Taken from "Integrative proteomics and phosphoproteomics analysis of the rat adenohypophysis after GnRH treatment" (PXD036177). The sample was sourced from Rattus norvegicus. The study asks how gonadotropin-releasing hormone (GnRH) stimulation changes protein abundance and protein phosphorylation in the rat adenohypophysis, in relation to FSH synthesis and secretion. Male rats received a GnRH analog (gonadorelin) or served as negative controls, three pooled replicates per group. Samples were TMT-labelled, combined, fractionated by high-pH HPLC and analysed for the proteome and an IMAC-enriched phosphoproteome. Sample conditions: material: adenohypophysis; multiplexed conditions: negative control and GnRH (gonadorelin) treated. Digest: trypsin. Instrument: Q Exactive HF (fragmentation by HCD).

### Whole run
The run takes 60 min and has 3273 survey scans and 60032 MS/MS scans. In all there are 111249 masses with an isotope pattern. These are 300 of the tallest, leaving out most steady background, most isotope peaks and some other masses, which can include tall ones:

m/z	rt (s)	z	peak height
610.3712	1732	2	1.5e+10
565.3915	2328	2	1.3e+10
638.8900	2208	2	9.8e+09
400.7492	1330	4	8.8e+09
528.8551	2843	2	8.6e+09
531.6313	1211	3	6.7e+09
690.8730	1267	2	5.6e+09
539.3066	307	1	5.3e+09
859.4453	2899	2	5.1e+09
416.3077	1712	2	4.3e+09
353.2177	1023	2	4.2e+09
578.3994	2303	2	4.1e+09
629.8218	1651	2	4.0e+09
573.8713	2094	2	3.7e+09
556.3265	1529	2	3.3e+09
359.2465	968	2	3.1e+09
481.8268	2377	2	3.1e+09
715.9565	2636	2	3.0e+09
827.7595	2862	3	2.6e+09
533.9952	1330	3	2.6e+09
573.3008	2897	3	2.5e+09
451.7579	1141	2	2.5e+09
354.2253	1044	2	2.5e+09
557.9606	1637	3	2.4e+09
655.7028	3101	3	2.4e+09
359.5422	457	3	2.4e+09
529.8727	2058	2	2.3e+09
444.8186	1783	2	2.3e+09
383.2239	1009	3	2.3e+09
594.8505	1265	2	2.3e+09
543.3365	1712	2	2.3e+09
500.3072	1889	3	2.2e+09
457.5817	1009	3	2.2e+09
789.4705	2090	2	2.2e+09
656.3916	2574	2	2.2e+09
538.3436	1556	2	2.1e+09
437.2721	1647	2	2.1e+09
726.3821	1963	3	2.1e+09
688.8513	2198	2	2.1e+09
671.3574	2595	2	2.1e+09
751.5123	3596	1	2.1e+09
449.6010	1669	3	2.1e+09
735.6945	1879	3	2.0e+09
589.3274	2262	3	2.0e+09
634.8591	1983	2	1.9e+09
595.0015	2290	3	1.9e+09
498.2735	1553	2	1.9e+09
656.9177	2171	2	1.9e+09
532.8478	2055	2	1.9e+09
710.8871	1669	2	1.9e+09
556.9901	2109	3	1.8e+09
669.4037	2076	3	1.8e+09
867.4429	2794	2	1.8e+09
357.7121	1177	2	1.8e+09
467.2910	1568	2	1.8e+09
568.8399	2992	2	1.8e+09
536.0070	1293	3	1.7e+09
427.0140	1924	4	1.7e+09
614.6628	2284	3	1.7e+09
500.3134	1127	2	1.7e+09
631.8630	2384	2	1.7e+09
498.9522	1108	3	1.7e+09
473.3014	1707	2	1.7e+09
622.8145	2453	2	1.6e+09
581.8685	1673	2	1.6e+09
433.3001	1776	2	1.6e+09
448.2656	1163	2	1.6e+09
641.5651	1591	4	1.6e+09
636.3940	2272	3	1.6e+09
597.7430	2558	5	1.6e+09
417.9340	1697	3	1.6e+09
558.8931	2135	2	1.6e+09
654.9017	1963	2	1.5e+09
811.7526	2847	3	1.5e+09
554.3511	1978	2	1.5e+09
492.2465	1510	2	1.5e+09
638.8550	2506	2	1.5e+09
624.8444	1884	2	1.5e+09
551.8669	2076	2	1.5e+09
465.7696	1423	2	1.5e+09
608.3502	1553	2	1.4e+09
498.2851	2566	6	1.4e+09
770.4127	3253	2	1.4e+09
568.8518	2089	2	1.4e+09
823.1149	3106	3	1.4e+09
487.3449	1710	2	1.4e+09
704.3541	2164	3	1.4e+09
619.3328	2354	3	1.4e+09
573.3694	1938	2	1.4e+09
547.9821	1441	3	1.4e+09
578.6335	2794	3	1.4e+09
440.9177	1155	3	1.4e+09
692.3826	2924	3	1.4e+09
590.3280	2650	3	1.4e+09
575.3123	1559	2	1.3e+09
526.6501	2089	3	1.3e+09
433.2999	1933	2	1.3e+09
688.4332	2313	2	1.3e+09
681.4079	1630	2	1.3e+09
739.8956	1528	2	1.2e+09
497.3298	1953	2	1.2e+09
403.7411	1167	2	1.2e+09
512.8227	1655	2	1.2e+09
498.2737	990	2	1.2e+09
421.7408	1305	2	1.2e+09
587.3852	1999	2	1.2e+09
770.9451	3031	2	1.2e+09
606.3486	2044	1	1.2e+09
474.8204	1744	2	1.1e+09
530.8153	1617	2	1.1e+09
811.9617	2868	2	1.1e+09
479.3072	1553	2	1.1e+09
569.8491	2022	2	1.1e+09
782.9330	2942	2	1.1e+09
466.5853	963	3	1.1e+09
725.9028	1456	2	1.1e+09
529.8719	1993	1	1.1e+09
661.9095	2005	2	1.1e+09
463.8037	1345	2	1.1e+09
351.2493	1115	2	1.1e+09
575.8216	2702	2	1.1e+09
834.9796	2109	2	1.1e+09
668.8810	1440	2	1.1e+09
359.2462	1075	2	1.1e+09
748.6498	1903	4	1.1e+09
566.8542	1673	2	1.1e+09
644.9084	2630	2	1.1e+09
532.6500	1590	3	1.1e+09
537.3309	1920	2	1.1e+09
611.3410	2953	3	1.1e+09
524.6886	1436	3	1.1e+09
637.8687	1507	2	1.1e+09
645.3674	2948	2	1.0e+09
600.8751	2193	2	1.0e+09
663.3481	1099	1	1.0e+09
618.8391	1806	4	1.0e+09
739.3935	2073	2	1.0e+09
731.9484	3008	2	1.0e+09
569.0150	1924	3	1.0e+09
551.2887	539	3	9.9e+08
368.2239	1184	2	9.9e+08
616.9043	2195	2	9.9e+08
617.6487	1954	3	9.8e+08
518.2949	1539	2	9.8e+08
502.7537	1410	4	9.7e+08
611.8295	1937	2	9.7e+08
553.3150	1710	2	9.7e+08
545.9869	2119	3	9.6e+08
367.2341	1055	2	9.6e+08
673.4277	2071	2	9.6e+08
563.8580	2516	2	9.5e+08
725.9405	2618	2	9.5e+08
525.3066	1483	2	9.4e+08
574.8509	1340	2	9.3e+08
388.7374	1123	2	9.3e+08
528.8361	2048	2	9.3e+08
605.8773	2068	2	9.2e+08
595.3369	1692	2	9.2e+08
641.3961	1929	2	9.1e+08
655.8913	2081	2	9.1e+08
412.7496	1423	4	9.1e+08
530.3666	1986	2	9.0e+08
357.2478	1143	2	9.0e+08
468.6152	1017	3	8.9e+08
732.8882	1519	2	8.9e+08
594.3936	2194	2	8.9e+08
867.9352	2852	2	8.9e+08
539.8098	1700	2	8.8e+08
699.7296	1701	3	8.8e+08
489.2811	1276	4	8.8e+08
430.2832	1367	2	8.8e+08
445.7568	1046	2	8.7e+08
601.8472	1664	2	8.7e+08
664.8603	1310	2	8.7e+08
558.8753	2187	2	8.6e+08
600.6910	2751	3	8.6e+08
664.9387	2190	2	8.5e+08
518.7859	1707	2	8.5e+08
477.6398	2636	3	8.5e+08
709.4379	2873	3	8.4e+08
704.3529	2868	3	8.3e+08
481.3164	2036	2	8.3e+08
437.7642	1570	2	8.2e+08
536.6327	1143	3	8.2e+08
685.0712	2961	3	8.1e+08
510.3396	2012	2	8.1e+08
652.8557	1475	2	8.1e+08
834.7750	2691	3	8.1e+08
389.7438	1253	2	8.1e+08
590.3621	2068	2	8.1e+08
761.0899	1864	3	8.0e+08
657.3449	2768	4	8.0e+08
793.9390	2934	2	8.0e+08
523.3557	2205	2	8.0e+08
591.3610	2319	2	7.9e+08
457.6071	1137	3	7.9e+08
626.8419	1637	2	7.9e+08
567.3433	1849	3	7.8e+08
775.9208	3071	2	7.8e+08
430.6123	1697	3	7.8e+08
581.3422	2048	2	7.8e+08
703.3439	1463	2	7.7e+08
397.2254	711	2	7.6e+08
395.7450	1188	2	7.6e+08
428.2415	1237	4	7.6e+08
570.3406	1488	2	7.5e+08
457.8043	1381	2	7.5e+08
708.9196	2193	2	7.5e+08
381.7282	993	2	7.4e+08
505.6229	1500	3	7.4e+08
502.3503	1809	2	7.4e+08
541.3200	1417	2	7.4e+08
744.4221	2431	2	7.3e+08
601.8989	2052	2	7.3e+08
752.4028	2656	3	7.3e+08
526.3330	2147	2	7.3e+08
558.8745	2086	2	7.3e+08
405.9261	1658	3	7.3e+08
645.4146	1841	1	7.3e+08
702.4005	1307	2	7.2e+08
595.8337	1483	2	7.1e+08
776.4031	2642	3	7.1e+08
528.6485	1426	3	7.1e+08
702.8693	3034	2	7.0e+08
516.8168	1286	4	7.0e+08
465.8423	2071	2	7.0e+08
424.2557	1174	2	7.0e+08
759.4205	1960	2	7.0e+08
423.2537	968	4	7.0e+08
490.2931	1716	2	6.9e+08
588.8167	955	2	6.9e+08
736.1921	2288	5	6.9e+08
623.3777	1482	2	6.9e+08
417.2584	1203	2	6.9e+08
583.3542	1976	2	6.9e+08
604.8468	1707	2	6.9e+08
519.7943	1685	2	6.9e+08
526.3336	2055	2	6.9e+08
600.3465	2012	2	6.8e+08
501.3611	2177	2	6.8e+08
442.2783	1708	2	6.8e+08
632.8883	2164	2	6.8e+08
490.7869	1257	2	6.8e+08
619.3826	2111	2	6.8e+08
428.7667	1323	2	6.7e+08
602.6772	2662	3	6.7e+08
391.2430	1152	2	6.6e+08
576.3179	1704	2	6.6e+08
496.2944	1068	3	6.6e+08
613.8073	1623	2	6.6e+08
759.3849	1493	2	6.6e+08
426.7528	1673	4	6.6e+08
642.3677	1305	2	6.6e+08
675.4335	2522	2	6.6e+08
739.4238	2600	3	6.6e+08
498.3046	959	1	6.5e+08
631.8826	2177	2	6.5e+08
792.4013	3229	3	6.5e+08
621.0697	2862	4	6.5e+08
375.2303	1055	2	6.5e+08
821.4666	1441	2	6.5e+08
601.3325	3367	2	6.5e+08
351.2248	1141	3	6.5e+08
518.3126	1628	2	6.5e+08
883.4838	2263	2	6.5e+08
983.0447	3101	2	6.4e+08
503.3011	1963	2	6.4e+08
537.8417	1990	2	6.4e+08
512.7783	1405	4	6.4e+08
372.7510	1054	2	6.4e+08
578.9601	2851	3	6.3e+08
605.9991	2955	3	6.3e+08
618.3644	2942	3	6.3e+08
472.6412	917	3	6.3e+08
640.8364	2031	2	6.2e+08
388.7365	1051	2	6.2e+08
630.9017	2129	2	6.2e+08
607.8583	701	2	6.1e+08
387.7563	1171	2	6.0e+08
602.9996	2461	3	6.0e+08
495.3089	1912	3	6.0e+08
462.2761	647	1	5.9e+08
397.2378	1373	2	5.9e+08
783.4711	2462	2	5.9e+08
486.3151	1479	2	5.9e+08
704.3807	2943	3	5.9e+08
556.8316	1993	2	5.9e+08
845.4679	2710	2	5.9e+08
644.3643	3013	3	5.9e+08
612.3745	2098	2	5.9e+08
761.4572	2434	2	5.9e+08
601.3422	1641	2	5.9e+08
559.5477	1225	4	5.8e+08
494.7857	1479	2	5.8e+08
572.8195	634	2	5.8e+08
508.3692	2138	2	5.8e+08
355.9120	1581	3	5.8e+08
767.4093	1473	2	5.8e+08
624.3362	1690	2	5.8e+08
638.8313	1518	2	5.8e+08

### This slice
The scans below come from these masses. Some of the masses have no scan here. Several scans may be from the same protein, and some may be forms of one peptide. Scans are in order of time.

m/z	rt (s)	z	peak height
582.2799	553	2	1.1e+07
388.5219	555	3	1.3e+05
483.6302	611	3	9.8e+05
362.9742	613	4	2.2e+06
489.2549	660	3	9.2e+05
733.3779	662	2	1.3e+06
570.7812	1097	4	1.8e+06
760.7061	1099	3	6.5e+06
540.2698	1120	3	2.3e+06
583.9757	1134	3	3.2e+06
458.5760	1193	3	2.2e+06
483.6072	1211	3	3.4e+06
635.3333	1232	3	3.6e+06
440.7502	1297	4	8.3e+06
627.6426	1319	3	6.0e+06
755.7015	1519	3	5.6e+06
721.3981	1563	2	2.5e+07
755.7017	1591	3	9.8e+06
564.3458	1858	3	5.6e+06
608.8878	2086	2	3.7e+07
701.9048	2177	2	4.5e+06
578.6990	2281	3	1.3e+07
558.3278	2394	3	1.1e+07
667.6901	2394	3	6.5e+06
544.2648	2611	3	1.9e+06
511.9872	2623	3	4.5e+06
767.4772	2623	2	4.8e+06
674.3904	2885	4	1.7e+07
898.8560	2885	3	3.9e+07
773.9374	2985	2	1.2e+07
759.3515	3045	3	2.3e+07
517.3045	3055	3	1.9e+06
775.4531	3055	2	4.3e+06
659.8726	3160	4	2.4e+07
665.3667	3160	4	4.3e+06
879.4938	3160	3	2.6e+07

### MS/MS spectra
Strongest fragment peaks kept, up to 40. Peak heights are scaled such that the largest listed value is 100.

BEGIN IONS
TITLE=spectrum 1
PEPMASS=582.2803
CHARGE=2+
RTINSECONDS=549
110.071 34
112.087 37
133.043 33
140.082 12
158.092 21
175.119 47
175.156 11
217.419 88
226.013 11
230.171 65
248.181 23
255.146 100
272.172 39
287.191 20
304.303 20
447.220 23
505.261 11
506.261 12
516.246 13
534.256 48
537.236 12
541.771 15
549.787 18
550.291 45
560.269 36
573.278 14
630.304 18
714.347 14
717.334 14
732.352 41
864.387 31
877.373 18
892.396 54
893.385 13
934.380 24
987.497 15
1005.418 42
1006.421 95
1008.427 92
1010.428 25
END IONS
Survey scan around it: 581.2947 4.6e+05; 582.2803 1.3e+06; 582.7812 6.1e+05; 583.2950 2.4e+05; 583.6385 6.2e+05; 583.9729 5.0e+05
Putative peptide: [+229.1629]-GC[+57.0215]SPTC[+57.0215]PR, 99%
Protein: Similar to lymphocyte antigen 6 complex, locus E, isoform CRA_a (Ly6e, A6HRZ9)
Peak labels: 175.119 y(1), 272.172 y(2), 630.304 y(5), 717.334 y(6), 877.373 y(7), 287.191 b(1), 447.220 b(2), 534.256 b(3), 732.352 b(5), 892.396 b(6), 158.092 y(1)-17, 255.146 y(2)-17, 516.246 b(3)-18, 714.347 b(5)-18, 506.261 a(3), 864.387 a(6), 573.278 p-18^2, 112.087 imm. R-17, 133.043 imm. C(cam), 230.171 whole tag

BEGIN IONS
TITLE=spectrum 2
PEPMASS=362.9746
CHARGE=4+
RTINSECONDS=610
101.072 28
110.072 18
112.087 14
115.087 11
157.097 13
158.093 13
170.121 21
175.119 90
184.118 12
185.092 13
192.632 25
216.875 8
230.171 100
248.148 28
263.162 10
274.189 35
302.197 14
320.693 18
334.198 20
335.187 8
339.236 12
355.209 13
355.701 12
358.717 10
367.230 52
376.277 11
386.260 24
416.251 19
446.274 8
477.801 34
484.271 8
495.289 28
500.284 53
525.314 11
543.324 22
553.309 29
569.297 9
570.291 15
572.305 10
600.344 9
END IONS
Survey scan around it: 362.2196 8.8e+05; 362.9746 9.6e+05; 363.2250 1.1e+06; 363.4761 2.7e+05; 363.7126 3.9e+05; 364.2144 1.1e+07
Putative peptide: [+229.1629]-HQPK[+229.1629]PEVR, 99%
Protein: Zinc finger and BTB domain-containing protein 11 (Zbtb11, D3ZDP9)
Peak labels: 175.119 y(1), 274.189 y(2), 500.284 y(4), 477.801 y(6)^2, 367.230 b(1), 184.118 b(1)^2, 495.289 b(2), 248.148 b(2)^2, 158.093 y(1)-17, 339.236 a(1), 358.717 p-17^4, 101.072 imm. Q, 110.072 imm. H, 112.087 imm. R-17, 230.171 whole tag

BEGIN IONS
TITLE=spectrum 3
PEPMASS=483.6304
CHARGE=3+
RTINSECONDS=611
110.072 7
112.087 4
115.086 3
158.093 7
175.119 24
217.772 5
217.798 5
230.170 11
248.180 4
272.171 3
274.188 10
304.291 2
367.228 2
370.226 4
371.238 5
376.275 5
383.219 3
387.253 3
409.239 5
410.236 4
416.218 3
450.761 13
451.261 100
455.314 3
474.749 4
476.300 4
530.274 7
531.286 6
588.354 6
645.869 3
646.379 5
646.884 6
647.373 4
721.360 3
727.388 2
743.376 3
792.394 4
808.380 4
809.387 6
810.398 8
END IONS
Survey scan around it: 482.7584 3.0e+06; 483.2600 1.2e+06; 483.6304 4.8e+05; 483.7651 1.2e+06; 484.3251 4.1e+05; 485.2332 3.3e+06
The same neutral mass as scan 2, at another charge and at about the same time. Recurring here: that scan's b(1), y(1) and y(2).
Putative peptide: [+229.1629]-HQPK[+229.1629]PEVR, 90%
Protein: Zinc finger and BTB domain-containing protein 11 (Zbtb11, D3ZDP9)
Peak labels: 175.119 y(1), 274.188 y(2), 367.228 b(1), 588.354 b(6)^2, 158.093 y(1)-17, 110.072 imm. H, 112.087 imm. R-17, 230.170 whole tag

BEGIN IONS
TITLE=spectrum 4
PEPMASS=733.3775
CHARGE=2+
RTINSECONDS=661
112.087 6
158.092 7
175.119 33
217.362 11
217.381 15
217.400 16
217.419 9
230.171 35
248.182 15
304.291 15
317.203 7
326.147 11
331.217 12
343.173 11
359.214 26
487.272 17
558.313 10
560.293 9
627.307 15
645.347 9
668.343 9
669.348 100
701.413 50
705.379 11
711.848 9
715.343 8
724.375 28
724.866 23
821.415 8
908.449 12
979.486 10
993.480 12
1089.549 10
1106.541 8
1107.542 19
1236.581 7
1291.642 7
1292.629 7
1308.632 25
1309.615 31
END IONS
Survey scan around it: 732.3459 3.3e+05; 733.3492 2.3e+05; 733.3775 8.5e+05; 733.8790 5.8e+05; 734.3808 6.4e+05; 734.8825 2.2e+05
Putative peptide: [+229.1629]-EQASSSSSLGQR, 99%
Protein: PWWP domain containing 4 (Pwwp4, A0A8I5ZV76)
Peak labels: 175.119 y(1), 821.415 y(8), 908.449 y(9), 979.486 y(10), 1107.542 y(11), 359.214 b(1), 487.272 b(2), 558.313 b(3), 645.347 b(4), 993.480 b(8), 1106.541 b(9), 1291.642 b(11), 158.092 y(1)-17, 343.173 y(3)-17, 1089.549 y(11)-18, 715.343 b(5)-17, 331.217 a(1), 724.375 p-18^2, 724.866 p-17^2, 112.087 imm. R-17, 230.171 whole tag

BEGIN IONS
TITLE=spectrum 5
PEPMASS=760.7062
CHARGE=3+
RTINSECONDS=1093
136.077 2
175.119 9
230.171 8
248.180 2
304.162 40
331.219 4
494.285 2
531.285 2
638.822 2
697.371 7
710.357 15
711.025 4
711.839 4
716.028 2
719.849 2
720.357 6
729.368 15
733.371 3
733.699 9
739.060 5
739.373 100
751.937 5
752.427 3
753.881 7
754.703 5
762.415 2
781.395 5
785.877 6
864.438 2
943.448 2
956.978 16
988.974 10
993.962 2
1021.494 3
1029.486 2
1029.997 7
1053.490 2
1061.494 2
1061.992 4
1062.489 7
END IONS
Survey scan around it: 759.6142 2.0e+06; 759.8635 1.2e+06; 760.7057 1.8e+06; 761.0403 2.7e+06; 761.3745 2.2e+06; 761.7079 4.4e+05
Putative peptide: [+229.1629]-TYTDAM[+15.9949]QNYNGK[+229.1629]DER, 90%
Protein: Tetraspanin (Tspan7, A0A9K3Y7X8)
Peak labels: 175.119 y(1), 304.162 y(2), 785.877 y(11)^2, 331.219 b(1), 494.285 b(2), 710.357 b(4), 781.395 b(5), 988.974 b(13)^2, 1053.490 b(14)^2, 753.881 y(11)-64^2, 739.373 p-64^3, 754.703 p-18^3, 136.077 imm. Y, 230.171 whole tag

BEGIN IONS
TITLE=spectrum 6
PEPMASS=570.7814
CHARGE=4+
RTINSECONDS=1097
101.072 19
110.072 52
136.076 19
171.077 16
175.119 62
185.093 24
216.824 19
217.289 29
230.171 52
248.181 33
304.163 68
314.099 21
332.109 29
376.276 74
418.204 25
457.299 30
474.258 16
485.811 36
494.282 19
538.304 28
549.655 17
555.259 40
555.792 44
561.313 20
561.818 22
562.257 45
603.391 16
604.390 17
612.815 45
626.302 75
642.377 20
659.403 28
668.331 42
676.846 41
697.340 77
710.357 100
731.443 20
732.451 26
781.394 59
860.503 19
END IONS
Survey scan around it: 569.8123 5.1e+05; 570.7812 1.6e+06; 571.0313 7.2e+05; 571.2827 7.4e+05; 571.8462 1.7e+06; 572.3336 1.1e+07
Same neutral mass as scan 5, in a different charge state and at about the same time. Shared peaks include scan 5's b(2), b(4), b(5), y(1) and y(2).
Putative peptide: [+229.1629]-TYTDAM[+15.9949]QNYNGK[+229.1629]DER, 99%
Protein: Tetraspanin (Tspan7, A0A9K3Y7X8)
Peak labels: 175.119 y(1), 304.163 y(2), 474.258 y(6)^2, 555.792 y(7)^2, 612.815 y(8)^2, 676.846 y(9)^2, 494.282 b(2), 710.357 b(4), 781.394 b(5), 668.331 y(9)-17^2, 101.072 imm. Q, 136.076 imm. Y, 230.171 whole tag

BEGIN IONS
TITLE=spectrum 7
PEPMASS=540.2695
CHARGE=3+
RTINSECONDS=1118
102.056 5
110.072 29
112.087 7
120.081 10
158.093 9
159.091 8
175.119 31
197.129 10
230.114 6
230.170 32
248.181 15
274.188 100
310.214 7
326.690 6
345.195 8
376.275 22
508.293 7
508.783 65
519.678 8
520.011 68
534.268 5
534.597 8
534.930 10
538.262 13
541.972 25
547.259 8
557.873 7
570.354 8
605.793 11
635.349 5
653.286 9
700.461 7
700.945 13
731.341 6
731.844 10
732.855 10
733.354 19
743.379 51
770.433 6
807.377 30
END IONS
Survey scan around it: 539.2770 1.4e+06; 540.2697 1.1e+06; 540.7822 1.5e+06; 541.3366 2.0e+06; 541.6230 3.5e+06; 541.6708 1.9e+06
Putative peptide: [+229.1629]-RHEWQDEFSR, 99%
Protein: F-box only protein 4 (Fbxo4, A6KGC3)
Peak labels: 175.119 y(1), 538.262 y(4), 653.286 y(5), 326.690 b(3)^2, 605.793 b(7)^2, 158.093 y(1)-17, 635.349 b(3)-17, 534.268 p-18^3, 534.597 p-17^3, 102.056 imm. E, 110.072 imm. H, 112.087 imm. R-17, 120.081 imm. F, 159.091 imm. W, 230.170 whole tag, 534.930 p-17^3+i

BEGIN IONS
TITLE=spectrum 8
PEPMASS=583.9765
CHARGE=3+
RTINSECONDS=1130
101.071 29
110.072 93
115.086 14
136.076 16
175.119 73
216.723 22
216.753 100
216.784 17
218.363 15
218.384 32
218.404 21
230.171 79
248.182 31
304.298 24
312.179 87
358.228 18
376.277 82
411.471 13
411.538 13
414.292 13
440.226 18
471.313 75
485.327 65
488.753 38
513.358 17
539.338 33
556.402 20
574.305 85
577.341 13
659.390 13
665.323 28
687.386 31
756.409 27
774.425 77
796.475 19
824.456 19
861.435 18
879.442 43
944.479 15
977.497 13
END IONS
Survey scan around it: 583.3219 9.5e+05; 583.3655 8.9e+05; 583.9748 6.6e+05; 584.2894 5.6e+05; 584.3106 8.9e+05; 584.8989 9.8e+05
Putative peptide: [+229.1629]-TQDISPPAQGVDHR, 90%
Protein: Roundabout guidance receptor 2 (Robo2, A0ABK0LCL0)
Peak labels: 175.119 y(1), 312.179 y(2), 879.442 y(8), 440.226 y(8)^2, 488.753 y(9)^2, 574.305 b(3), 687.386 b(4), 774.425 b(5), 861.435 y(8)-18, 756.409 b(5)-18, 659.390 a(4), 101.071 imm. Q, 110.072 imm. H, 230.171 whole tag

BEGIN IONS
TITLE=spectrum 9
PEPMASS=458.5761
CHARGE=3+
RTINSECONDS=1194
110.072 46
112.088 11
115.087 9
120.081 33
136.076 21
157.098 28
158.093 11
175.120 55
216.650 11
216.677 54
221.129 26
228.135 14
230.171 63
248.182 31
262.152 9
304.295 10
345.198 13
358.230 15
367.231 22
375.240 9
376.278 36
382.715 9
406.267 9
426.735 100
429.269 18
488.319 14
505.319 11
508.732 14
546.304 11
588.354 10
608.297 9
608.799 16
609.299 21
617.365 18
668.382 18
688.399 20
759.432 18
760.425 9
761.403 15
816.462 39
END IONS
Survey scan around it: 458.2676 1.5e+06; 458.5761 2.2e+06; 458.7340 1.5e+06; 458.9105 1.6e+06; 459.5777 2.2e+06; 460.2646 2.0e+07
Putative peptide: unknown

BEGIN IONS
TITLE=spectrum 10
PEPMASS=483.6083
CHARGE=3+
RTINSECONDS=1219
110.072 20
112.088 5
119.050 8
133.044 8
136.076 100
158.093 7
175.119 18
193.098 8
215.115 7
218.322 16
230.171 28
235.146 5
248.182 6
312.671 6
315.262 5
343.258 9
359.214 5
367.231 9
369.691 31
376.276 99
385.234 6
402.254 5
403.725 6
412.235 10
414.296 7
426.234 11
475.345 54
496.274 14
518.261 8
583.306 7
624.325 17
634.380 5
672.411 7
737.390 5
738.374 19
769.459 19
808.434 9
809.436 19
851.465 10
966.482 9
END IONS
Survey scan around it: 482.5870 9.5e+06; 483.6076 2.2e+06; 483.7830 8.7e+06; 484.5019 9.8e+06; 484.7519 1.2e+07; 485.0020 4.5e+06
Putative peptide: [+229.1629]-EHSPPGEVVLR, 99%
Protein: Bridging integrator 2 (Bin2, Q68FR2)
Peak labels: 175.119 y(1), 672.411 y(6), 769.459 y(7), 385.234 y(7)^2, 359.214 b(1), 496.274 b(2), 583.306 b(3), 158.093 y(1)-17, 110.072 imm. H, 112.088 imm. R-17, 230.171 whole tag

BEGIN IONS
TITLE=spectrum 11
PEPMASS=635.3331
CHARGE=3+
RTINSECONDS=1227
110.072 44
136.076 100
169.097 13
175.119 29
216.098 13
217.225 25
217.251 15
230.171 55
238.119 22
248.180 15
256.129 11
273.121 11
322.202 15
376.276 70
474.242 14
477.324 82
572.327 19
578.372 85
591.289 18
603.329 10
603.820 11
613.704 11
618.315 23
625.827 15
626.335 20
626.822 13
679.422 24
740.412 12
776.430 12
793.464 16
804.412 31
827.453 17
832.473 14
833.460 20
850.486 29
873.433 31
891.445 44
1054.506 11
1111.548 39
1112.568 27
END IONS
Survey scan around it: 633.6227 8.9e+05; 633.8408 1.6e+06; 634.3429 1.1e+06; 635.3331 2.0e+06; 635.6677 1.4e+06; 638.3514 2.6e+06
Putative peptide: [+229.1629]-M[+15.9949]ASTPASYGNTTTK[+229.1629], 99%
Protein: Sec1 family domain-containing protein 1 (Scfd1, Q62991)
Peak labels: 376.276 y(1), 477.324 y(2), 578.372 y(3), 679.422 y(4), 793.464 y(5), 850.486 y(6), 804.412 b(6), 891.445 b(7), 1054.506 b(8), 776.430 y(5)-17, 832.473 y(6)-18, 833.460 y(6)-17, 625.827 y(10)-18^2, 572.327 b(4)-64, 618.315 b(4)-18, 740.412 b(6)-64, 827.453 b(7)-64, 873.433 b(7)-18, 169.097 internal PA, 216.098 internal NT, 238.119 internal PAS-18, 256.129 internal PAS, 273.121 internal GNT, 136.076 imm. Y, 230.171 whole tag, 626.335 y(10)-18^2+i

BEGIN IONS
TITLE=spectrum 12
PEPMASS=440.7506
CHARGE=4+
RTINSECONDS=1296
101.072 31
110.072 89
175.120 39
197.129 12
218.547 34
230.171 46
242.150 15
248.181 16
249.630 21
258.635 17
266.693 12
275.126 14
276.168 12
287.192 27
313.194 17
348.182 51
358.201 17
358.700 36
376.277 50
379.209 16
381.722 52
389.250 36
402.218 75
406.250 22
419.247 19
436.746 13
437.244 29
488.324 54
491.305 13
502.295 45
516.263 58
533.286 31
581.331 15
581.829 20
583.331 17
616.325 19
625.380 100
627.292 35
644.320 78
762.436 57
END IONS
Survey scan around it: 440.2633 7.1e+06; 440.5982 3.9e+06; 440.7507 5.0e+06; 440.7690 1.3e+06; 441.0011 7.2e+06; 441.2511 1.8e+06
Putative peptide: [+229.1629]-GDNQILQHHVLTR, 99%
Protein: Stonin-2 (Ston2, D4AB66)
Peak labels: 175.120 y(1), 276.168 y(2), 389.250 y(3), 488.324 y(4), 625.380 y(5), 313.194 y(5)^2, 762.436 y(6), 381.722 y(6)^2, 502.295 y(8)^2, 287.192 b(1), 402.218 b(2), 516.263 b(3), 644.320 b(4), 436.746 y(7)-18^2, 437.244 y(7)-17^2, 627.292 b(4)-17, 616.325 a(4), 242.150 internal QI, 275.126 internal HH, 379.209 internal LQH, 101.072 imm. Q, 110.072 imm. H, 230.171 whole tag

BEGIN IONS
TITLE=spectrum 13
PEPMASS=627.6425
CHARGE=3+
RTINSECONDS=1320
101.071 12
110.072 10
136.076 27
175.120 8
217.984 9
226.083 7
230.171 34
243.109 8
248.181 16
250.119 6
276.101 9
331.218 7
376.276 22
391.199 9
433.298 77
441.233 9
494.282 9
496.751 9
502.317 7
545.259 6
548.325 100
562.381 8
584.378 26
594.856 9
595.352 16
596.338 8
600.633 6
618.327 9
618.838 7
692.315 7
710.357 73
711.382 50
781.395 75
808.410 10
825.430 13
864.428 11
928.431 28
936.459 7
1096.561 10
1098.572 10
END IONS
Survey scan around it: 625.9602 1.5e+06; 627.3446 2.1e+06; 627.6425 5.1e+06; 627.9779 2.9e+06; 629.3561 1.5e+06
Against scan 6, the neutral mass is about 399.19 Da lighter. The peaks in common include that scan's b(2), b(4) and b(5).
Putative peptide: [+229.1629]-TYTDAM[+15.9949]QNYN[+0.9840]GK[+229.1629], 99%
Protein: Tetraspanin (Tspan7, A0A9K3Y7X8)
Peak labels: 376.276 y(1), 433.298 y(2), 548.325 y(3), 711.382 y(4), 825.430 y(5), 331.218 b(1), 494.282 b(2), 710.357 b(4), 781.395 b(5), 928.431 b(6), 808.410 y(5)-17, 936.459 y(6)-17, 864.428 b(6)-64, 243.109 internal QN, 276.101 internal M[+15.9949]Q, 101.071 imm. Q, 136.076 imm. Y, 230.171 whole tag

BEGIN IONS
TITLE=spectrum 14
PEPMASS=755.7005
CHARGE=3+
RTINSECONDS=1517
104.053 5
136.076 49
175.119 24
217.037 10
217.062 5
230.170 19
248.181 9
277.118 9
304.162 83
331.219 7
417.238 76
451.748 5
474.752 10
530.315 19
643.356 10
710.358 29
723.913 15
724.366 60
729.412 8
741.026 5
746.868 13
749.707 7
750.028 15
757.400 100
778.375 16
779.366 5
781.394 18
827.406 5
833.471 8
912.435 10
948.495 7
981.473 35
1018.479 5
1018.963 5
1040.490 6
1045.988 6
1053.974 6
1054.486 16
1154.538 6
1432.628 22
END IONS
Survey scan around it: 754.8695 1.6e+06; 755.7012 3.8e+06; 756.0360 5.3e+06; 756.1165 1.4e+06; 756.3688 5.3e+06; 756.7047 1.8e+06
Against scan 6, this peptide measures about 15.02 Da lighter. The peaks in common include scan 6's b(4), b(5), y(1) and y(2).
Putative peptide: [+229.1629]-TYTDAMQNYN[+0.9840]GK[+229.1629]DER, 99%
Protein: Tetraspanin (Tspan7, A0A9K3Y7X8)
Peak labels: 175.119 y(1), 304.162 y(2), 833.471 y(5), 417.238 y(5)^2, 948.495 y(6), 474.752 y(6)^2, 778.375 y(11)^2, 331.219 b(1), 710.358 b(4), 781.394 b(5), 912.435 b(6), 1040.490 b(7), 1154.538 b(8), 1432.628 b(10), 981.473 b(13)^2, 1045.988 b(14)^2, 750.028 p-17^3, 530.315 internal N[+0.9840]GK[+229.1629], 104.053 imm. M, 136.076 imm. Y, 230.170 whole tag

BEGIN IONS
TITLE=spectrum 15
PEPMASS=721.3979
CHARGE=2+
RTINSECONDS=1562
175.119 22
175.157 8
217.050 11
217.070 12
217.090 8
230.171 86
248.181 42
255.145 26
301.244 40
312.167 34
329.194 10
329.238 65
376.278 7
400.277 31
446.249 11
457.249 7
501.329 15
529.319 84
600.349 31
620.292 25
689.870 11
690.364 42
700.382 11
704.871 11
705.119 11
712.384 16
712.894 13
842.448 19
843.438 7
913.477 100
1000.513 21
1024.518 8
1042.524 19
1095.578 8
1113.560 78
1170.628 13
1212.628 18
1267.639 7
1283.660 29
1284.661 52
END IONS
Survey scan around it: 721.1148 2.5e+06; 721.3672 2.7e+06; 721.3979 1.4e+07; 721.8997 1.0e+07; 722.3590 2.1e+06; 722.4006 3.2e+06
Putative peptide: [+229.1629]-VAEPSEASLGPR, 99%
Protein: Thioredoxin domain-containing protein 15 (Txndc15, Q5BJT4)
Peak labels: 175.119 y(1), 329.194 y(3), 600.349 y(6), 457.249 y(9)^2, 1042.524 y(10), 1113.560 y(11), 329.238 b(1), 400.277 b(2), 529.319 b(3), 842.448 b(6), 913.477 b(7), 1000.513 b(8), 1170.628 b(10), 255.145 y(2)-17, 312.167 y(3)-17, 1024.518 y(10)-18, 1095.578 b(9)-18, 301.244 a(1), 501.329 a(3), 712.384 p-18^2, 712.894 p-17^2, 230.171 whole tag

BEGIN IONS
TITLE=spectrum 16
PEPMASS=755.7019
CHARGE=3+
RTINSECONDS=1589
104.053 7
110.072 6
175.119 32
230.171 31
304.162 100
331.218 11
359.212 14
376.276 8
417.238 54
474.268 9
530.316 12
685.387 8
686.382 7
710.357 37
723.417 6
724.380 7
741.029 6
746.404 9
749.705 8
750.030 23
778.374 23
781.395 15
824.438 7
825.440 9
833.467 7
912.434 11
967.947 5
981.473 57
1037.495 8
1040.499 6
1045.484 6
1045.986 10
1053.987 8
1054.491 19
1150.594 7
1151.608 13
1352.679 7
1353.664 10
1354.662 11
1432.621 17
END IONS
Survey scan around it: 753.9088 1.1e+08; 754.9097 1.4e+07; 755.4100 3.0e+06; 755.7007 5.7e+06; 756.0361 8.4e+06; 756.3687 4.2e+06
The same precursor as scan 14. The peaks in common include scan 14's b(10), b(13)^2, b(14)^2, y(1), y(2), y(5), y(5)^2 and y(11)^2.
Putative peptide: [+229.1629]-TYTDAMQNYN[+0.9840]GK[+229.1629]DER, 95%
Protein: Tetraspanin (Tspan7, A0A9K3Y7X8)
Peak labels: 175.119 y(1), 304.162 y(2), 833.467 y(5), 417.238 y(5)^2, 1353.664 y(9), 778.374 y(11)^2, 967.947 y(14)^2, 331.218 b(1), 710.357 b(4), 781.395 b(5), 912.434 b(6), 1040.499 b(7), 1432.621 b(10), 981.473 b(13)^2, 1045.986 b(14)^2, 749.705 p-18^3, 750.030 p-17^3, 530.316 internal N[+0.9840]GK[+229.1629], 104.053 imm. M, 230.171 whole tag, 1354.662 y(9)+i

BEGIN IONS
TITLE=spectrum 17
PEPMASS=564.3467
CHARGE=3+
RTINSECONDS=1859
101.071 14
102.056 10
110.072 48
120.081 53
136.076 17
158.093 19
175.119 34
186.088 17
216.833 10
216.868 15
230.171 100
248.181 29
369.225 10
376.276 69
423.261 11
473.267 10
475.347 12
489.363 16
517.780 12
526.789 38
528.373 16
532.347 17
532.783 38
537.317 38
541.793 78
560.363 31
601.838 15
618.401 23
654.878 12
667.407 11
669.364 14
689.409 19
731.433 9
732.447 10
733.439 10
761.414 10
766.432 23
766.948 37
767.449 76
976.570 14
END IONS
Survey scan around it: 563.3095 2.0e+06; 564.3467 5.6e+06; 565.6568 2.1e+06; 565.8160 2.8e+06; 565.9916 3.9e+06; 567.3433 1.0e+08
Putative peptide: [+229.1629]-EK[+229.1629]ELDELK[+229.1629], 99%
Protein: Sodium/potassium-transporting ATPase subunit alpha-2 (Atp1a2, P06686)
Peak labels: 376.276 y(1), 489.363 y(2), 618.401 y(3), 423.261 b(3)^2, 537.317 b(5)^2, 601.838 b(6)^2, 102.056 imm. E, 230.171 whole tag

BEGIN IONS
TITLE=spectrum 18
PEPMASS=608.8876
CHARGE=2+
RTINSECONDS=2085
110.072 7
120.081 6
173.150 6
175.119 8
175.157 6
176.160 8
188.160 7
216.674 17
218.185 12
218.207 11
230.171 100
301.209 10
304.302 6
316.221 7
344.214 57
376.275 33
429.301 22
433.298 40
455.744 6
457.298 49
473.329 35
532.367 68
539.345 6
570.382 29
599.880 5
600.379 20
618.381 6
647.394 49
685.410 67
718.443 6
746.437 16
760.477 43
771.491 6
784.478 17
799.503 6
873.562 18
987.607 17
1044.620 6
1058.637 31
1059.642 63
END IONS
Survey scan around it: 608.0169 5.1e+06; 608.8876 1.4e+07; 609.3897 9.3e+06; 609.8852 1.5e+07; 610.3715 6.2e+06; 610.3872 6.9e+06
Putative peptide: [+229.1629]-NIIDVGK[+229.1629], 99%
Protein: Magnesium-dependent phosphatase 1 (Mdp1, D4A4U3)
Peak labels: 376.275 y(1), 433.298 y(2), 532.367 y(3), 647.394 y(4), 760.477 y(5), 873.562 y(6), 344.214 b(1), 457.298 b(2), 570.382 b(3), 685.410 b(4), 784.478 b(5), 316.221 a(1), 429.301 a(2), 599.880 p-18^2, 600.379 p-17^2, 230.171 whole tag

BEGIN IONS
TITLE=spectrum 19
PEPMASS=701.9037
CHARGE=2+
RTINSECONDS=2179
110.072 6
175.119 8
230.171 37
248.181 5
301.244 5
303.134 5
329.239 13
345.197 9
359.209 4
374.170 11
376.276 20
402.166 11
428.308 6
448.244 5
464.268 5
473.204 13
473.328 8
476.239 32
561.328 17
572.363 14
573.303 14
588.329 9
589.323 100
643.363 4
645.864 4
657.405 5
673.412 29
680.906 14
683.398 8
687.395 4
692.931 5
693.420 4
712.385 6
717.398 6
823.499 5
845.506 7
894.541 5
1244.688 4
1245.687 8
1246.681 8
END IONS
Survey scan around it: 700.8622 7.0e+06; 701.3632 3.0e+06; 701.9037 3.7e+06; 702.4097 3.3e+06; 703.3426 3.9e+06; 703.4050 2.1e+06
Putative peptide: [+229.1629]-SFEGTLYK[+229.1629], 65%
Protein: SET binding factor 2 (Sbf2, A0A8I6A009), if the peptide is right
Peak labels: 376.276 y(1), 464.268 b(2), 230.171 whole tag

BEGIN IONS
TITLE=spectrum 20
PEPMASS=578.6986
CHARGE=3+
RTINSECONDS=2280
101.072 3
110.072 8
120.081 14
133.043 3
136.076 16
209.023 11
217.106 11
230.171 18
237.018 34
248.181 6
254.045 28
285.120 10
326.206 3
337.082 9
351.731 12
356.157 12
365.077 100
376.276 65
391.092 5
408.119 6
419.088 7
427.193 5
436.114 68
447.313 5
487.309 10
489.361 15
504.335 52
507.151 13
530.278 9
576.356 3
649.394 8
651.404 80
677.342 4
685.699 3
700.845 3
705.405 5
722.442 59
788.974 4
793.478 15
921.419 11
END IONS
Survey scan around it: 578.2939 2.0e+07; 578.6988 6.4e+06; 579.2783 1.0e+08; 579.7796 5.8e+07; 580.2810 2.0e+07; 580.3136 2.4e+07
Putative peptide: [+229.1629]-K[+229.1629]DFPVEAIK[+229.1629], 90%
Protein: Pinin (Pnn, D3ZAY8)
Peak labels: 376.276 y(1), 489.361 y(2), 351.731 b(2)^2, 120.081 imm. F, 230.171 whole tag

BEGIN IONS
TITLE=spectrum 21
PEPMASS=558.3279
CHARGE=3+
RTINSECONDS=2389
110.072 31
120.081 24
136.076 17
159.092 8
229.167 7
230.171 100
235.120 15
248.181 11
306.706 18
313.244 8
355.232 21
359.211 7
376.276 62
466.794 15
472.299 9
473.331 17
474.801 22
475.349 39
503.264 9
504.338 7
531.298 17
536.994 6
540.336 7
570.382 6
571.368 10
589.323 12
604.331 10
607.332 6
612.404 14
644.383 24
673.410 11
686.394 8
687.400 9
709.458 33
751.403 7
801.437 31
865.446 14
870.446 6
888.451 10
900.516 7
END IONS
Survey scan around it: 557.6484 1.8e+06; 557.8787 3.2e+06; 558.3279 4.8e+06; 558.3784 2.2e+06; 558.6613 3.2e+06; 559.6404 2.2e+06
Putative peptide: [+229.1629]-M[+15.9949]LNFNVPHVK[+229.1629], 99%
Protein: Sec1 family domain-containing protein 1 (Scfd1, Q62991)
Peak labels: 376.276 y(1), 475.349 y(2), 612.404 y(3), 306.706 y(3)^2, 709.458 y(4), 355.232 y(4)^2, 604.331 b(3), 751.403 b(4), 865.446 b(5), 540.336 b(3)-64, 687.400 b(4)-64, 900.516 b(6)-64, 536.994 p-64^3, 110.072 imm. H, 120.081 imm. F, 230.171 whole tag

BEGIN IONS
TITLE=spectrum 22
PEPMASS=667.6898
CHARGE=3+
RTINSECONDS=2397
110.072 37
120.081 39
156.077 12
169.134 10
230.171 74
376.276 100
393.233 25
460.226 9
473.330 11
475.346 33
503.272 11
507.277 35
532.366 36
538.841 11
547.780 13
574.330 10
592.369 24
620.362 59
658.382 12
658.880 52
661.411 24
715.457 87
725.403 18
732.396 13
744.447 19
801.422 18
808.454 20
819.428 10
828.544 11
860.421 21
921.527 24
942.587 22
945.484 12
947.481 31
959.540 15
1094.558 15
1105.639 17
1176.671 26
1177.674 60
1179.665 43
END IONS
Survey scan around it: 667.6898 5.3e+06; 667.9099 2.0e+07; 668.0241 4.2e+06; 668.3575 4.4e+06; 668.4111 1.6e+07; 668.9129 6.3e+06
Putative peptide: [+229.1629]-VMNTGSQFVM[+15.9949]EGVK[+229.1629], 99%
Protein: Sec1 family domain-containing protein 1 (Scfd1, Q62991)
Peak labels: 376.276 y(1), 475.346 y(2), 532.366 y(3), 661.411 y(4), 808.454 y(5), 574.330 b(3), 732.396 b(5), 819.428 b(6), 947.481 b(7), 1094.558 b(8), 744.447 y(5)-64, 801.422 b(6)-18, 120.081 imm. F, 230.171 whole tag
Further peaks fit a co-eluting peptide: [+229.1629]-YNLPLEK[+229.1629] (2+, m/z 667.91): 507.277 b(2), 620.362 b(3), 715.457 y(4), 828.544 y(5), 942.587 y(6), 959.540 b(6)

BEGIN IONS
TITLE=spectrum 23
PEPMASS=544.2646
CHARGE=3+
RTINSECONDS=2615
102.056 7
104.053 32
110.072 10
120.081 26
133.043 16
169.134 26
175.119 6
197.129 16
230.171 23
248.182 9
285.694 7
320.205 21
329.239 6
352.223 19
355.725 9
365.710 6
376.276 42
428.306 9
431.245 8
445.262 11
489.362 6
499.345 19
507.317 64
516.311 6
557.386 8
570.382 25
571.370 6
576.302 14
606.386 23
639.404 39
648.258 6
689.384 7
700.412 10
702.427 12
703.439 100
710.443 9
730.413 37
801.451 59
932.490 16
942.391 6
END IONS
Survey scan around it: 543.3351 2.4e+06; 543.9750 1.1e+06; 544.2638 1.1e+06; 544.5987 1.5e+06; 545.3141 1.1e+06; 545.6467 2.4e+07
Putative peptide: [+229.1629]-SQMIFFDDENR, 55%
Protein: Magnesium-dependent phosphatase 1 (Mdp1, D4A4U3), if the peptide is right
Peak labels: 175.119 y(1), 648.258 y(5), 942.391 y(7), 445.262 b(2), 576.302 b(3), 689.384 b(4), 102.056 imm. E, 104.053 imm. M, 120.081 imm. F, 230.171 whole tag

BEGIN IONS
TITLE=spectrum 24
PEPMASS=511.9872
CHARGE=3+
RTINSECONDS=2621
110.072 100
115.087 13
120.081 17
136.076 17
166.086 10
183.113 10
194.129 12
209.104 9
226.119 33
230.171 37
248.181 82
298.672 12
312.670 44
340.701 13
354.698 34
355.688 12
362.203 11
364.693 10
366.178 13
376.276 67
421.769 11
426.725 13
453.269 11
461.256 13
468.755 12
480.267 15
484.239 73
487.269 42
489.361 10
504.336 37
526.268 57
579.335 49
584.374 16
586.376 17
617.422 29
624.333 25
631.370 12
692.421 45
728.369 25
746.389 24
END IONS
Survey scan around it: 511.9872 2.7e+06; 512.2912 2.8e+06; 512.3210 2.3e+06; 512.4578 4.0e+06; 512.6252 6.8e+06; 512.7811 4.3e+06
Putative peptide: [+229.1629]-YSVIPQIQK[+229.1629], 99%
Protein: F-box only protein 4 (Fbxo4, A6KGC3)
Peak labels: 376.276 y(1), 504.336 y(2), 617.422 y(3), 421.769 y(5)^2, 480.267 b(2), 579.335 b(3), 692.421 b(4), 136.076 imm. Y, 230.171 whole tag

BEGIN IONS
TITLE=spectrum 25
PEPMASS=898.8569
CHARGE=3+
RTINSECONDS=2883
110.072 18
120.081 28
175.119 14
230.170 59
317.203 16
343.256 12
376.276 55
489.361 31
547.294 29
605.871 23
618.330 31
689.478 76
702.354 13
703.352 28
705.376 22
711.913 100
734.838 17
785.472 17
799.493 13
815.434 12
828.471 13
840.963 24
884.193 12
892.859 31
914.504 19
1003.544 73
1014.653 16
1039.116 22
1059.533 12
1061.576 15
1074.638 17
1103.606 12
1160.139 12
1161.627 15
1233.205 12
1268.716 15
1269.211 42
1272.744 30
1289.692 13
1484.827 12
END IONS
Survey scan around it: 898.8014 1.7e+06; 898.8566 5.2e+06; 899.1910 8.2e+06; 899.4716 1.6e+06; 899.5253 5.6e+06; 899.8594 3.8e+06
Putative peptide: [+229.1629]-STEAPLIIRPDSGNPLDTVLK[+229.1629], 99%
Protein: Nicotinamide phosphoribosyltransferase (Nampt, Q80Z29)
Peak labels: 376.276 y(1), 489.361 y(2), 689.478 y(4), 1014.653 y(7), 1272.744 y(10), 1484.827 y(12), 1039.116 y(17)^2, 1074.638 y(18)^2, 317.203 b(1), 547.294 b(3), 618.330 b(4), 828.471 b(6), 605.871 b(9)^2, 711.913 b(11)^2, 840.963 b(14)^2, 1003.544 b(17)^2, 1103.606 b(19)^2, 1160.139 b(20)^2, 892.859 p-18^3, 230.170 whole tag

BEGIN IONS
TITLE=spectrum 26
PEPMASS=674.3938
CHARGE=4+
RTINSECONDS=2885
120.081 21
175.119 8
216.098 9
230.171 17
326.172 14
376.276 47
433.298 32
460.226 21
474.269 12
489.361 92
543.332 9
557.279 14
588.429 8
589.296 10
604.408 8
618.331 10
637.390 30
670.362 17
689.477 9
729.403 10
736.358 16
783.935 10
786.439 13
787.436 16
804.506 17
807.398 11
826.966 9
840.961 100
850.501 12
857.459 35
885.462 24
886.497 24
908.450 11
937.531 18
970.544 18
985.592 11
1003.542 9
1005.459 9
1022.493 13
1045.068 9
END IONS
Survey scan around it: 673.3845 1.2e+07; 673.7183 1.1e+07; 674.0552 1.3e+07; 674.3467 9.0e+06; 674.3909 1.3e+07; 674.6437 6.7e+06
Same neutral mass as scan 25, in a different charge state and at about the same time. Recurring here: that scan's b(4), b(14)^2, b(17)^2, y(1), y(2) and y(4).
Putative peptide: [+229.1629]-STEAPLIIRPDSGNPLDTVLK[+229.1629], 90%
Protein: Nicotinamide phosphoribosyltransferase (Nampt, Q80Z29)
Peak labels: 376.276 y(1), 489.361 y(2), 588.429 y(3), 689.477 y(4), 804.506 y(5), 618.331 b(4), 783.935 b(13)^2, 840.961 b(14)^2, 1003.542 b(17)^2, 1045.068 b(18)-18^2, 326.172 internal PLD, 230.171 whole tag

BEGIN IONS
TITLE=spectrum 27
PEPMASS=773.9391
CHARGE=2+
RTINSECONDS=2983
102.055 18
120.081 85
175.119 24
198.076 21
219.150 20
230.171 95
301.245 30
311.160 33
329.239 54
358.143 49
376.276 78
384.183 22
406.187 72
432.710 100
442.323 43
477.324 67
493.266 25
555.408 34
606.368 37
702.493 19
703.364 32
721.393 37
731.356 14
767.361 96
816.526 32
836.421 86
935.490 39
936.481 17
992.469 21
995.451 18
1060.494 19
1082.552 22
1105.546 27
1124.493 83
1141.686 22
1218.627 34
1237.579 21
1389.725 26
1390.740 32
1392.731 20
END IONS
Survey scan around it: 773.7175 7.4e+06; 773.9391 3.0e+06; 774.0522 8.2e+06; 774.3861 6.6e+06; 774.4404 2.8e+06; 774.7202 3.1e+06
Putative peptide: [+229.1629]-VILFNPLDAC[+57.0215]R, 99%
Protein: Stonin-2 (Ston2, D4AB66)
Peak labels: 175.119 y(1), 406.187 y(3), 731.356 y(6), 992.469 y(8), 1105.546 y(9), 1218.627 y(10), 329.239 b(1), 442.323 b(2), 555.408 b(3), 816.526 b(5), 1141.686 b(8), 301.245 a(1), 120.081 imm. F, 230.171 whole tag
Further peaks fit a co-eluting peptide: [+229.1629]-FM[+15.9949]QDPMEIFVDDETK[+229.1629] (3+, m/z 773.72): 376.276 y(1), 477.324 y(2), 606.368 y(3), 721.393 y(4), 767.361 b(4), 836.421 y(5), 935.490 y(6), 995.451 b(6), 1082.552 y(7), 1124.493 b(7), 1237.579 b(8)

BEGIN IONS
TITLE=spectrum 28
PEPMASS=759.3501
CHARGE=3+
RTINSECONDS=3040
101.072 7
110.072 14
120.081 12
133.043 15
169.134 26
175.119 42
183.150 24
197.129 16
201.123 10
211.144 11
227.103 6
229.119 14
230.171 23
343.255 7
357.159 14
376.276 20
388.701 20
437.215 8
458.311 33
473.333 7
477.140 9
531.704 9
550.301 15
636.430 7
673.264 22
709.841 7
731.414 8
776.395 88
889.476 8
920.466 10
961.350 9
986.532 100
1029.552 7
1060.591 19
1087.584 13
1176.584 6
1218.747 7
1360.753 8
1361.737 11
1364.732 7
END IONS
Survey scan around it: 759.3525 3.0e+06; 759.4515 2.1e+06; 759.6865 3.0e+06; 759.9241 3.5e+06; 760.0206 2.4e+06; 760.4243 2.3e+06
Putative peptide: no peptide assigned

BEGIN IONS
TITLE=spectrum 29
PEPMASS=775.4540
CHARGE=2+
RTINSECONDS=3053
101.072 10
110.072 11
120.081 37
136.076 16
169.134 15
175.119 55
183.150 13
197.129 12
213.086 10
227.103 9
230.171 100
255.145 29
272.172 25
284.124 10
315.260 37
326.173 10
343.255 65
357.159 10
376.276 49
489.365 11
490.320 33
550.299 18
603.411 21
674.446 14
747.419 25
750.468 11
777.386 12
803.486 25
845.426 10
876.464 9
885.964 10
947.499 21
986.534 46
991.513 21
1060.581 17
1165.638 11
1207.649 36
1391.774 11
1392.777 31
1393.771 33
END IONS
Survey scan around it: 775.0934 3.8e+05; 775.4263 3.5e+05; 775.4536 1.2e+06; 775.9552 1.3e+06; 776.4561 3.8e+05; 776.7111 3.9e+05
Putative peptide: [+229.1629]-LFLAEFQSIPR, 99%
Protein: Receptor-type tyrosine-protein phosphatase C (Ptprc, P04157)
Peak labels: 175.119 y(1), 272.172 y(2), 747.419 y(6), 876.464 y(7), 947.499 y(8), 1060.581 y(9), 1207.649 y(10), 343.255 b(1), 490.320 b(2), 603.411 b(3), 674.446 b(4), 803.486 b(5), 1165.638 b(8), 255.145 y(2)-17, 315.260 a(1), 101.072 imm. Q, 120.081 imm. F, 230.171 whole tag

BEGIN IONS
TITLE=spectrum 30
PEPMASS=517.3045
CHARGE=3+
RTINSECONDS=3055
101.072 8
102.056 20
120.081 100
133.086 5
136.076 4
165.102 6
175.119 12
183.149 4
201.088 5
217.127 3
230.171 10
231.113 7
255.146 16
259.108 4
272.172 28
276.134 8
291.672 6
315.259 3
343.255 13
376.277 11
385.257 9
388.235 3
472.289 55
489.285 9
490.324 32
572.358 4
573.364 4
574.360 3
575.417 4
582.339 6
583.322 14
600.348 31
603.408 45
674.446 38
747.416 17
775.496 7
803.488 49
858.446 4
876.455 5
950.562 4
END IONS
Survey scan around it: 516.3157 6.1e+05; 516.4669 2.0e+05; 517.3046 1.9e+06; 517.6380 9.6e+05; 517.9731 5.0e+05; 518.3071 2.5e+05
The same neutral mass as scan 29, at another charge and at about the same time. Recurring here: that scan's b(2), b(3), b(4), b(5), y(1), y(2), y(6) and y(7).
Putative peptide: [+229.1629]-LFLAEFQSIPR, 99%
Protein: Receptor-type tyrosine-protein phosphatase C (Ptprc, P04157)
Peak labels: 175.119 y(1), 272.172 y(2), 385.257 y(3), 472.289 y(4), 600.348 y(5), 747.416 y(6), 876.455 y(7), 343.255 b(1), 490.324 b(2), 603.408 b(3), 674.446 b(4), 803.488 b(5), 950.562 b(6), 255.146 y(2)-17, 582.339 y(5)-18, 583.322 y(5)-17, 291.672 y(5)-18^2, 858.446 y(7)-18, 315.259 a(1), 575.417 a(3), 775.496 a(5), 201.088 internal AE, 276.134 internal FQ, 101.072 imm. Q, 102.056 imm. E, 120.081 imm. F, 230.171 whole tag

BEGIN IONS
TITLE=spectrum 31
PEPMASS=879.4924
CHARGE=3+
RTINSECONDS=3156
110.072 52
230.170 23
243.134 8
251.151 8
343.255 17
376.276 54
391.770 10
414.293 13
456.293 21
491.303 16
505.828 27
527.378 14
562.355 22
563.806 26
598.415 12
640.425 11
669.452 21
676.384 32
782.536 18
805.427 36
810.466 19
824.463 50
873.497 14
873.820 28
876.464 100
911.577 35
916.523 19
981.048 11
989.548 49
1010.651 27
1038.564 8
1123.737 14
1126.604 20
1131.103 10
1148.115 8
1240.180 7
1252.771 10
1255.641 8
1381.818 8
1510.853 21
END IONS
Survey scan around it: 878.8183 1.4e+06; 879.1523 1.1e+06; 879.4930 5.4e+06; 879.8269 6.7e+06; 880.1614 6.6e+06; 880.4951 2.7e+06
Putative peptide: [+229.1629]-IAIAALEVLEEEHLAENADK[+229.1629], 99%
Protein: Ornithine aminotransferase, mitochondrial (Oat, P04182)
Peak labels: 376.276 y(1), 491.303 y(2), 676.384 y(4), 805.427 y(5), 876.464 y(6), 989.548 y(7), 1126.604 y(8), 563.806 y(8)^2, 1255.641 y(9), 343.255 b(1), 414.293 b(2), 527.378 b(3), 598.415 b(4), 669.452 b(5), 782.536 b(6), 911.577 b(7), 1010.651 b(8), 1123.737 b(9), 1252.771 b(10), 1381.818 b(11), 1510.853 b(12), 824.463 b(13)^2, 916.523 b(15)^2, 981.048 b(16)^2, 1131.103 b(19)^2, 873.497 p-18^3, 873.820 p-17^3, 243.134 internal LE, 251.151 internal HL, 110.072 imm. H, 230.170 whole tag

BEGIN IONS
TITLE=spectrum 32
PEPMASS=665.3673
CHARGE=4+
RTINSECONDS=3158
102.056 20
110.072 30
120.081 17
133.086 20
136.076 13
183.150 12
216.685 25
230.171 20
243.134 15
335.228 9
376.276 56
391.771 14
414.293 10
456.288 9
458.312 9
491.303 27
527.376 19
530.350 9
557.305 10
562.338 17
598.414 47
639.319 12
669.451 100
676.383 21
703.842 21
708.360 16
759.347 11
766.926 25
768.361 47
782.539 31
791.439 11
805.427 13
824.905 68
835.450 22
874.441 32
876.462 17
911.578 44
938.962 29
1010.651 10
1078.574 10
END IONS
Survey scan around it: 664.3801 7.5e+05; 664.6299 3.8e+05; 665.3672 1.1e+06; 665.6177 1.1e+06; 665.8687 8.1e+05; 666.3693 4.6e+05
Compared with scan 31, the neutral mass is about 21.98 Da heavier. The peaks in common include scan 31's b(6), b(7), b(8), y(1), y(2), y(4), y(5) and y(6). Shifted by that mass, divided by the ion's charge: that scan's b(13)^2 to 835.450.
Putative peptide: [+229.1629]-IAIAALEVLEEEHLAENADK[+229.1629] plus a sodium ion in place of a proton (+21.982 Da), site not determined, 90%
Protein: Ornithine aminotransferase, mitochondrial (Oat, P04182)
Peak labels: 376.276 y(1), 491.303 y(2), 562.338 y(3), 676.383 y(4), 805.427 y(5), 876.462 y(6), 703.842 y(10)^2, 768.361 y(11)^2, 824.905 y(12)^2, 874.441 y(13)^2, 938.962 y(14)^2, 414.293 b(2), 527.376 b(3), 598.414 b(4), 669.451 b(5), 782.539 b(6), 911.578 b(7), 1010.651 b(8), 835.450 b(13)^2, 243.134 internal LE, 102.056 imm. E, 110.072 imm. H, 230.171 whole tag

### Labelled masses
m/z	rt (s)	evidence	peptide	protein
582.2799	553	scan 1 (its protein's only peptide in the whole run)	[+229.1629]-GC[+57.0215]SPTC[+57.0215]PR	Ly6e (rests on one peptide)
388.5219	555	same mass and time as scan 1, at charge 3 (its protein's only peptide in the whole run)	[+229.1629]-GC[+57.0215]SPTC[+57.0215]PR	Ly6e (rests on one peptide)
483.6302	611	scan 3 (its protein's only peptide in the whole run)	[+229.1629]-HQPK[+229.1629]PEVR	Zbtb11 (rests on one peptide)
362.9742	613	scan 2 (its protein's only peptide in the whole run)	[+229.1629]-HQPK[+229.1629]PEVR	Zbtb11 (rests on one peptide)
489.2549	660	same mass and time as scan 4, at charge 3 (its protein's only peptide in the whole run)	[+229.1629]-EQASSSSSLGQR	Pwwp4 (rests on one peptide)
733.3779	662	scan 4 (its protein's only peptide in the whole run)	[+229.1629]-EQASSSSSLGQR	Pwwp4 (rests on one peptide)
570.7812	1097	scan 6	[+229.1629]-TYTDAM[+15.9949]QNYNGK[+229.1629]DER	Tspan7
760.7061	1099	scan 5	[+229.1629]-TYTDAM[+15.9949]QNYNGK[+229.1629]DER	Tspan7
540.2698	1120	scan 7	[+229.1629]-RHEWQDEFSR	Fbxo4
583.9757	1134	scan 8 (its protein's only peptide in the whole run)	[+229.1629]-TQDISPPAQGVDHR	Robo2 (rests on one peptide)
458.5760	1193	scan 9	unassigned	-
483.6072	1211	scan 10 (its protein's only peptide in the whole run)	[+229.1629]-EHSPPGEVVLR	Bin2 (rests on one peptide)
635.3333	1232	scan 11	[+229.1629]-M[+15.9949]ASTPASYGNTTTK[+229.1629]	Scfd1
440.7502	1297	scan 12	[+229.1629]-GDNQILQHHVLTR	Ston2
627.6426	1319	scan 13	[+229.1629]-TYTDAM[+15.9949]QNYN[+0.9840]GK[+229.1629]	Tspan7
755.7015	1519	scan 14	[+229.1629]-TYTDAMQNYN[+0.9840]GK[+229.1629]DER	Tspan7
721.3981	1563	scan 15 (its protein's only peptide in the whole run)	[+229.1629]-VAEPSEASLGPR	Txndc15 (rests on one peptide)
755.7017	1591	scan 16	[+229.1629]-TYTDAMQNYN[+0.9840]GK[+229.1629]DER	Tspan7
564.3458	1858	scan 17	[+229.1629]-EK[+229.1629]ELDELK[+229.1629]	Atp1a2
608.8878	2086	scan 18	[+229.1629]-NIIDVGK[+229.1629]	Mdp1
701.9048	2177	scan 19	[+229.1629]-SFEGTLYK[+229.1629] (uncertain)	Sbf2, if the peptide is right
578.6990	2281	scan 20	[+229.1629]-K[+229.1629]DFPVEAIK[+229.1629]	Pnn
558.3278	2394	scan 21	[+229.1629]-M[+15.9949]LNFNVPHVK[+229.1629]	Scfd1
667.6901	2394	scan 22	[+229.1629]-VMNTGSQFVM[+15.9949]EGVK[+229.1629]	Scfd1
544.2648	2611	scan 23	[+229.1629]-SQMIFFDDENR (uncertain)	Mdp1, if the peptide is right
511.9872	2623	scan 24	[+229.1629]-YSVIPQIQK[+229.1629]	Fbxo4
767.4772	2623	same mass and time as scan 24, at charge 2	[+229.1629]-YSVIPQIQK[+229.1629]	Fbxo4
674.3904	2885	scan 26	[+229.1629]-STEAPLIIRPDSGNPLDTVLK[+229.1629]	Nampt
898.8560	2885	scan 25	[+229.1629]-STEAPLIIRPDSGNPLDTVLK[+229.1629]	Nampt
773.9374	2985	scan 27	[+229.1629]-VILFNPLDAC[+57.0215]R	Ston2
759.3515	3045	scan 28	unassigned	-
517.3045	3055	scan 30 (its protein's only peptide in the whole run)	[+229.1629]-LFLAEFQSIPR	Ptprc (rests on one peptide)
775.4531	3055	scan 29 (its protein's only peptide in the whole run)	[+229.1629]-LFLAEFQSIPR	Ptprc (rests on one peptide)
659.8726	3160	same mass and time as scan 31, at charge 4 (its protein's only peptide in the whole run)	[+229.1629]-IAIAALEVLEEEHLAENADK[+229.1629]	Oat (rests on one peptide)
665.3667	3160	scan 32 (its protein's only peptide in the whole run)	[+229.1629]-IAIAALEVLEEEHLAENADK[+229.1629] and a sodium ion in place of a proton (+21.982 Da), position not fixed by the fragments	Oat (rests on one peptide)
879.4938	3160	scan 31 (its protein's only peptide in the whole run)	[+229.1629]-IAIAALEVLEEEHLAENADK[+229.1629]	Oat (rests on one peptide)

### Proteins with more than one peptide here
- Scans 5, 6, 13, 14 and 16: 2 peptides of Tetraspanin (Tspan7, A0A9K3Y7X8). These scans cover residues 123-137 of its 249 residues.
- Scans 7 and 24: 2 peptides of F-box only protein 4 (Fbxo4, A6KGC3). These scans cover residues 317-325 and 344-353 of its 431 residues.
- Scans 11, 21 and 22: 3 peptides of Sec1 family domain-containing protein 1 (Scfd1, Q62991). These scans cover residues 21-30, 497-510 and 518-531 of its 637 residues.
- Scans 12 and 27: 2 peptides of Stonin-2 (Ston2, D4AB66). These scans cover residues 583-595 and 658-668 of its 895 residues.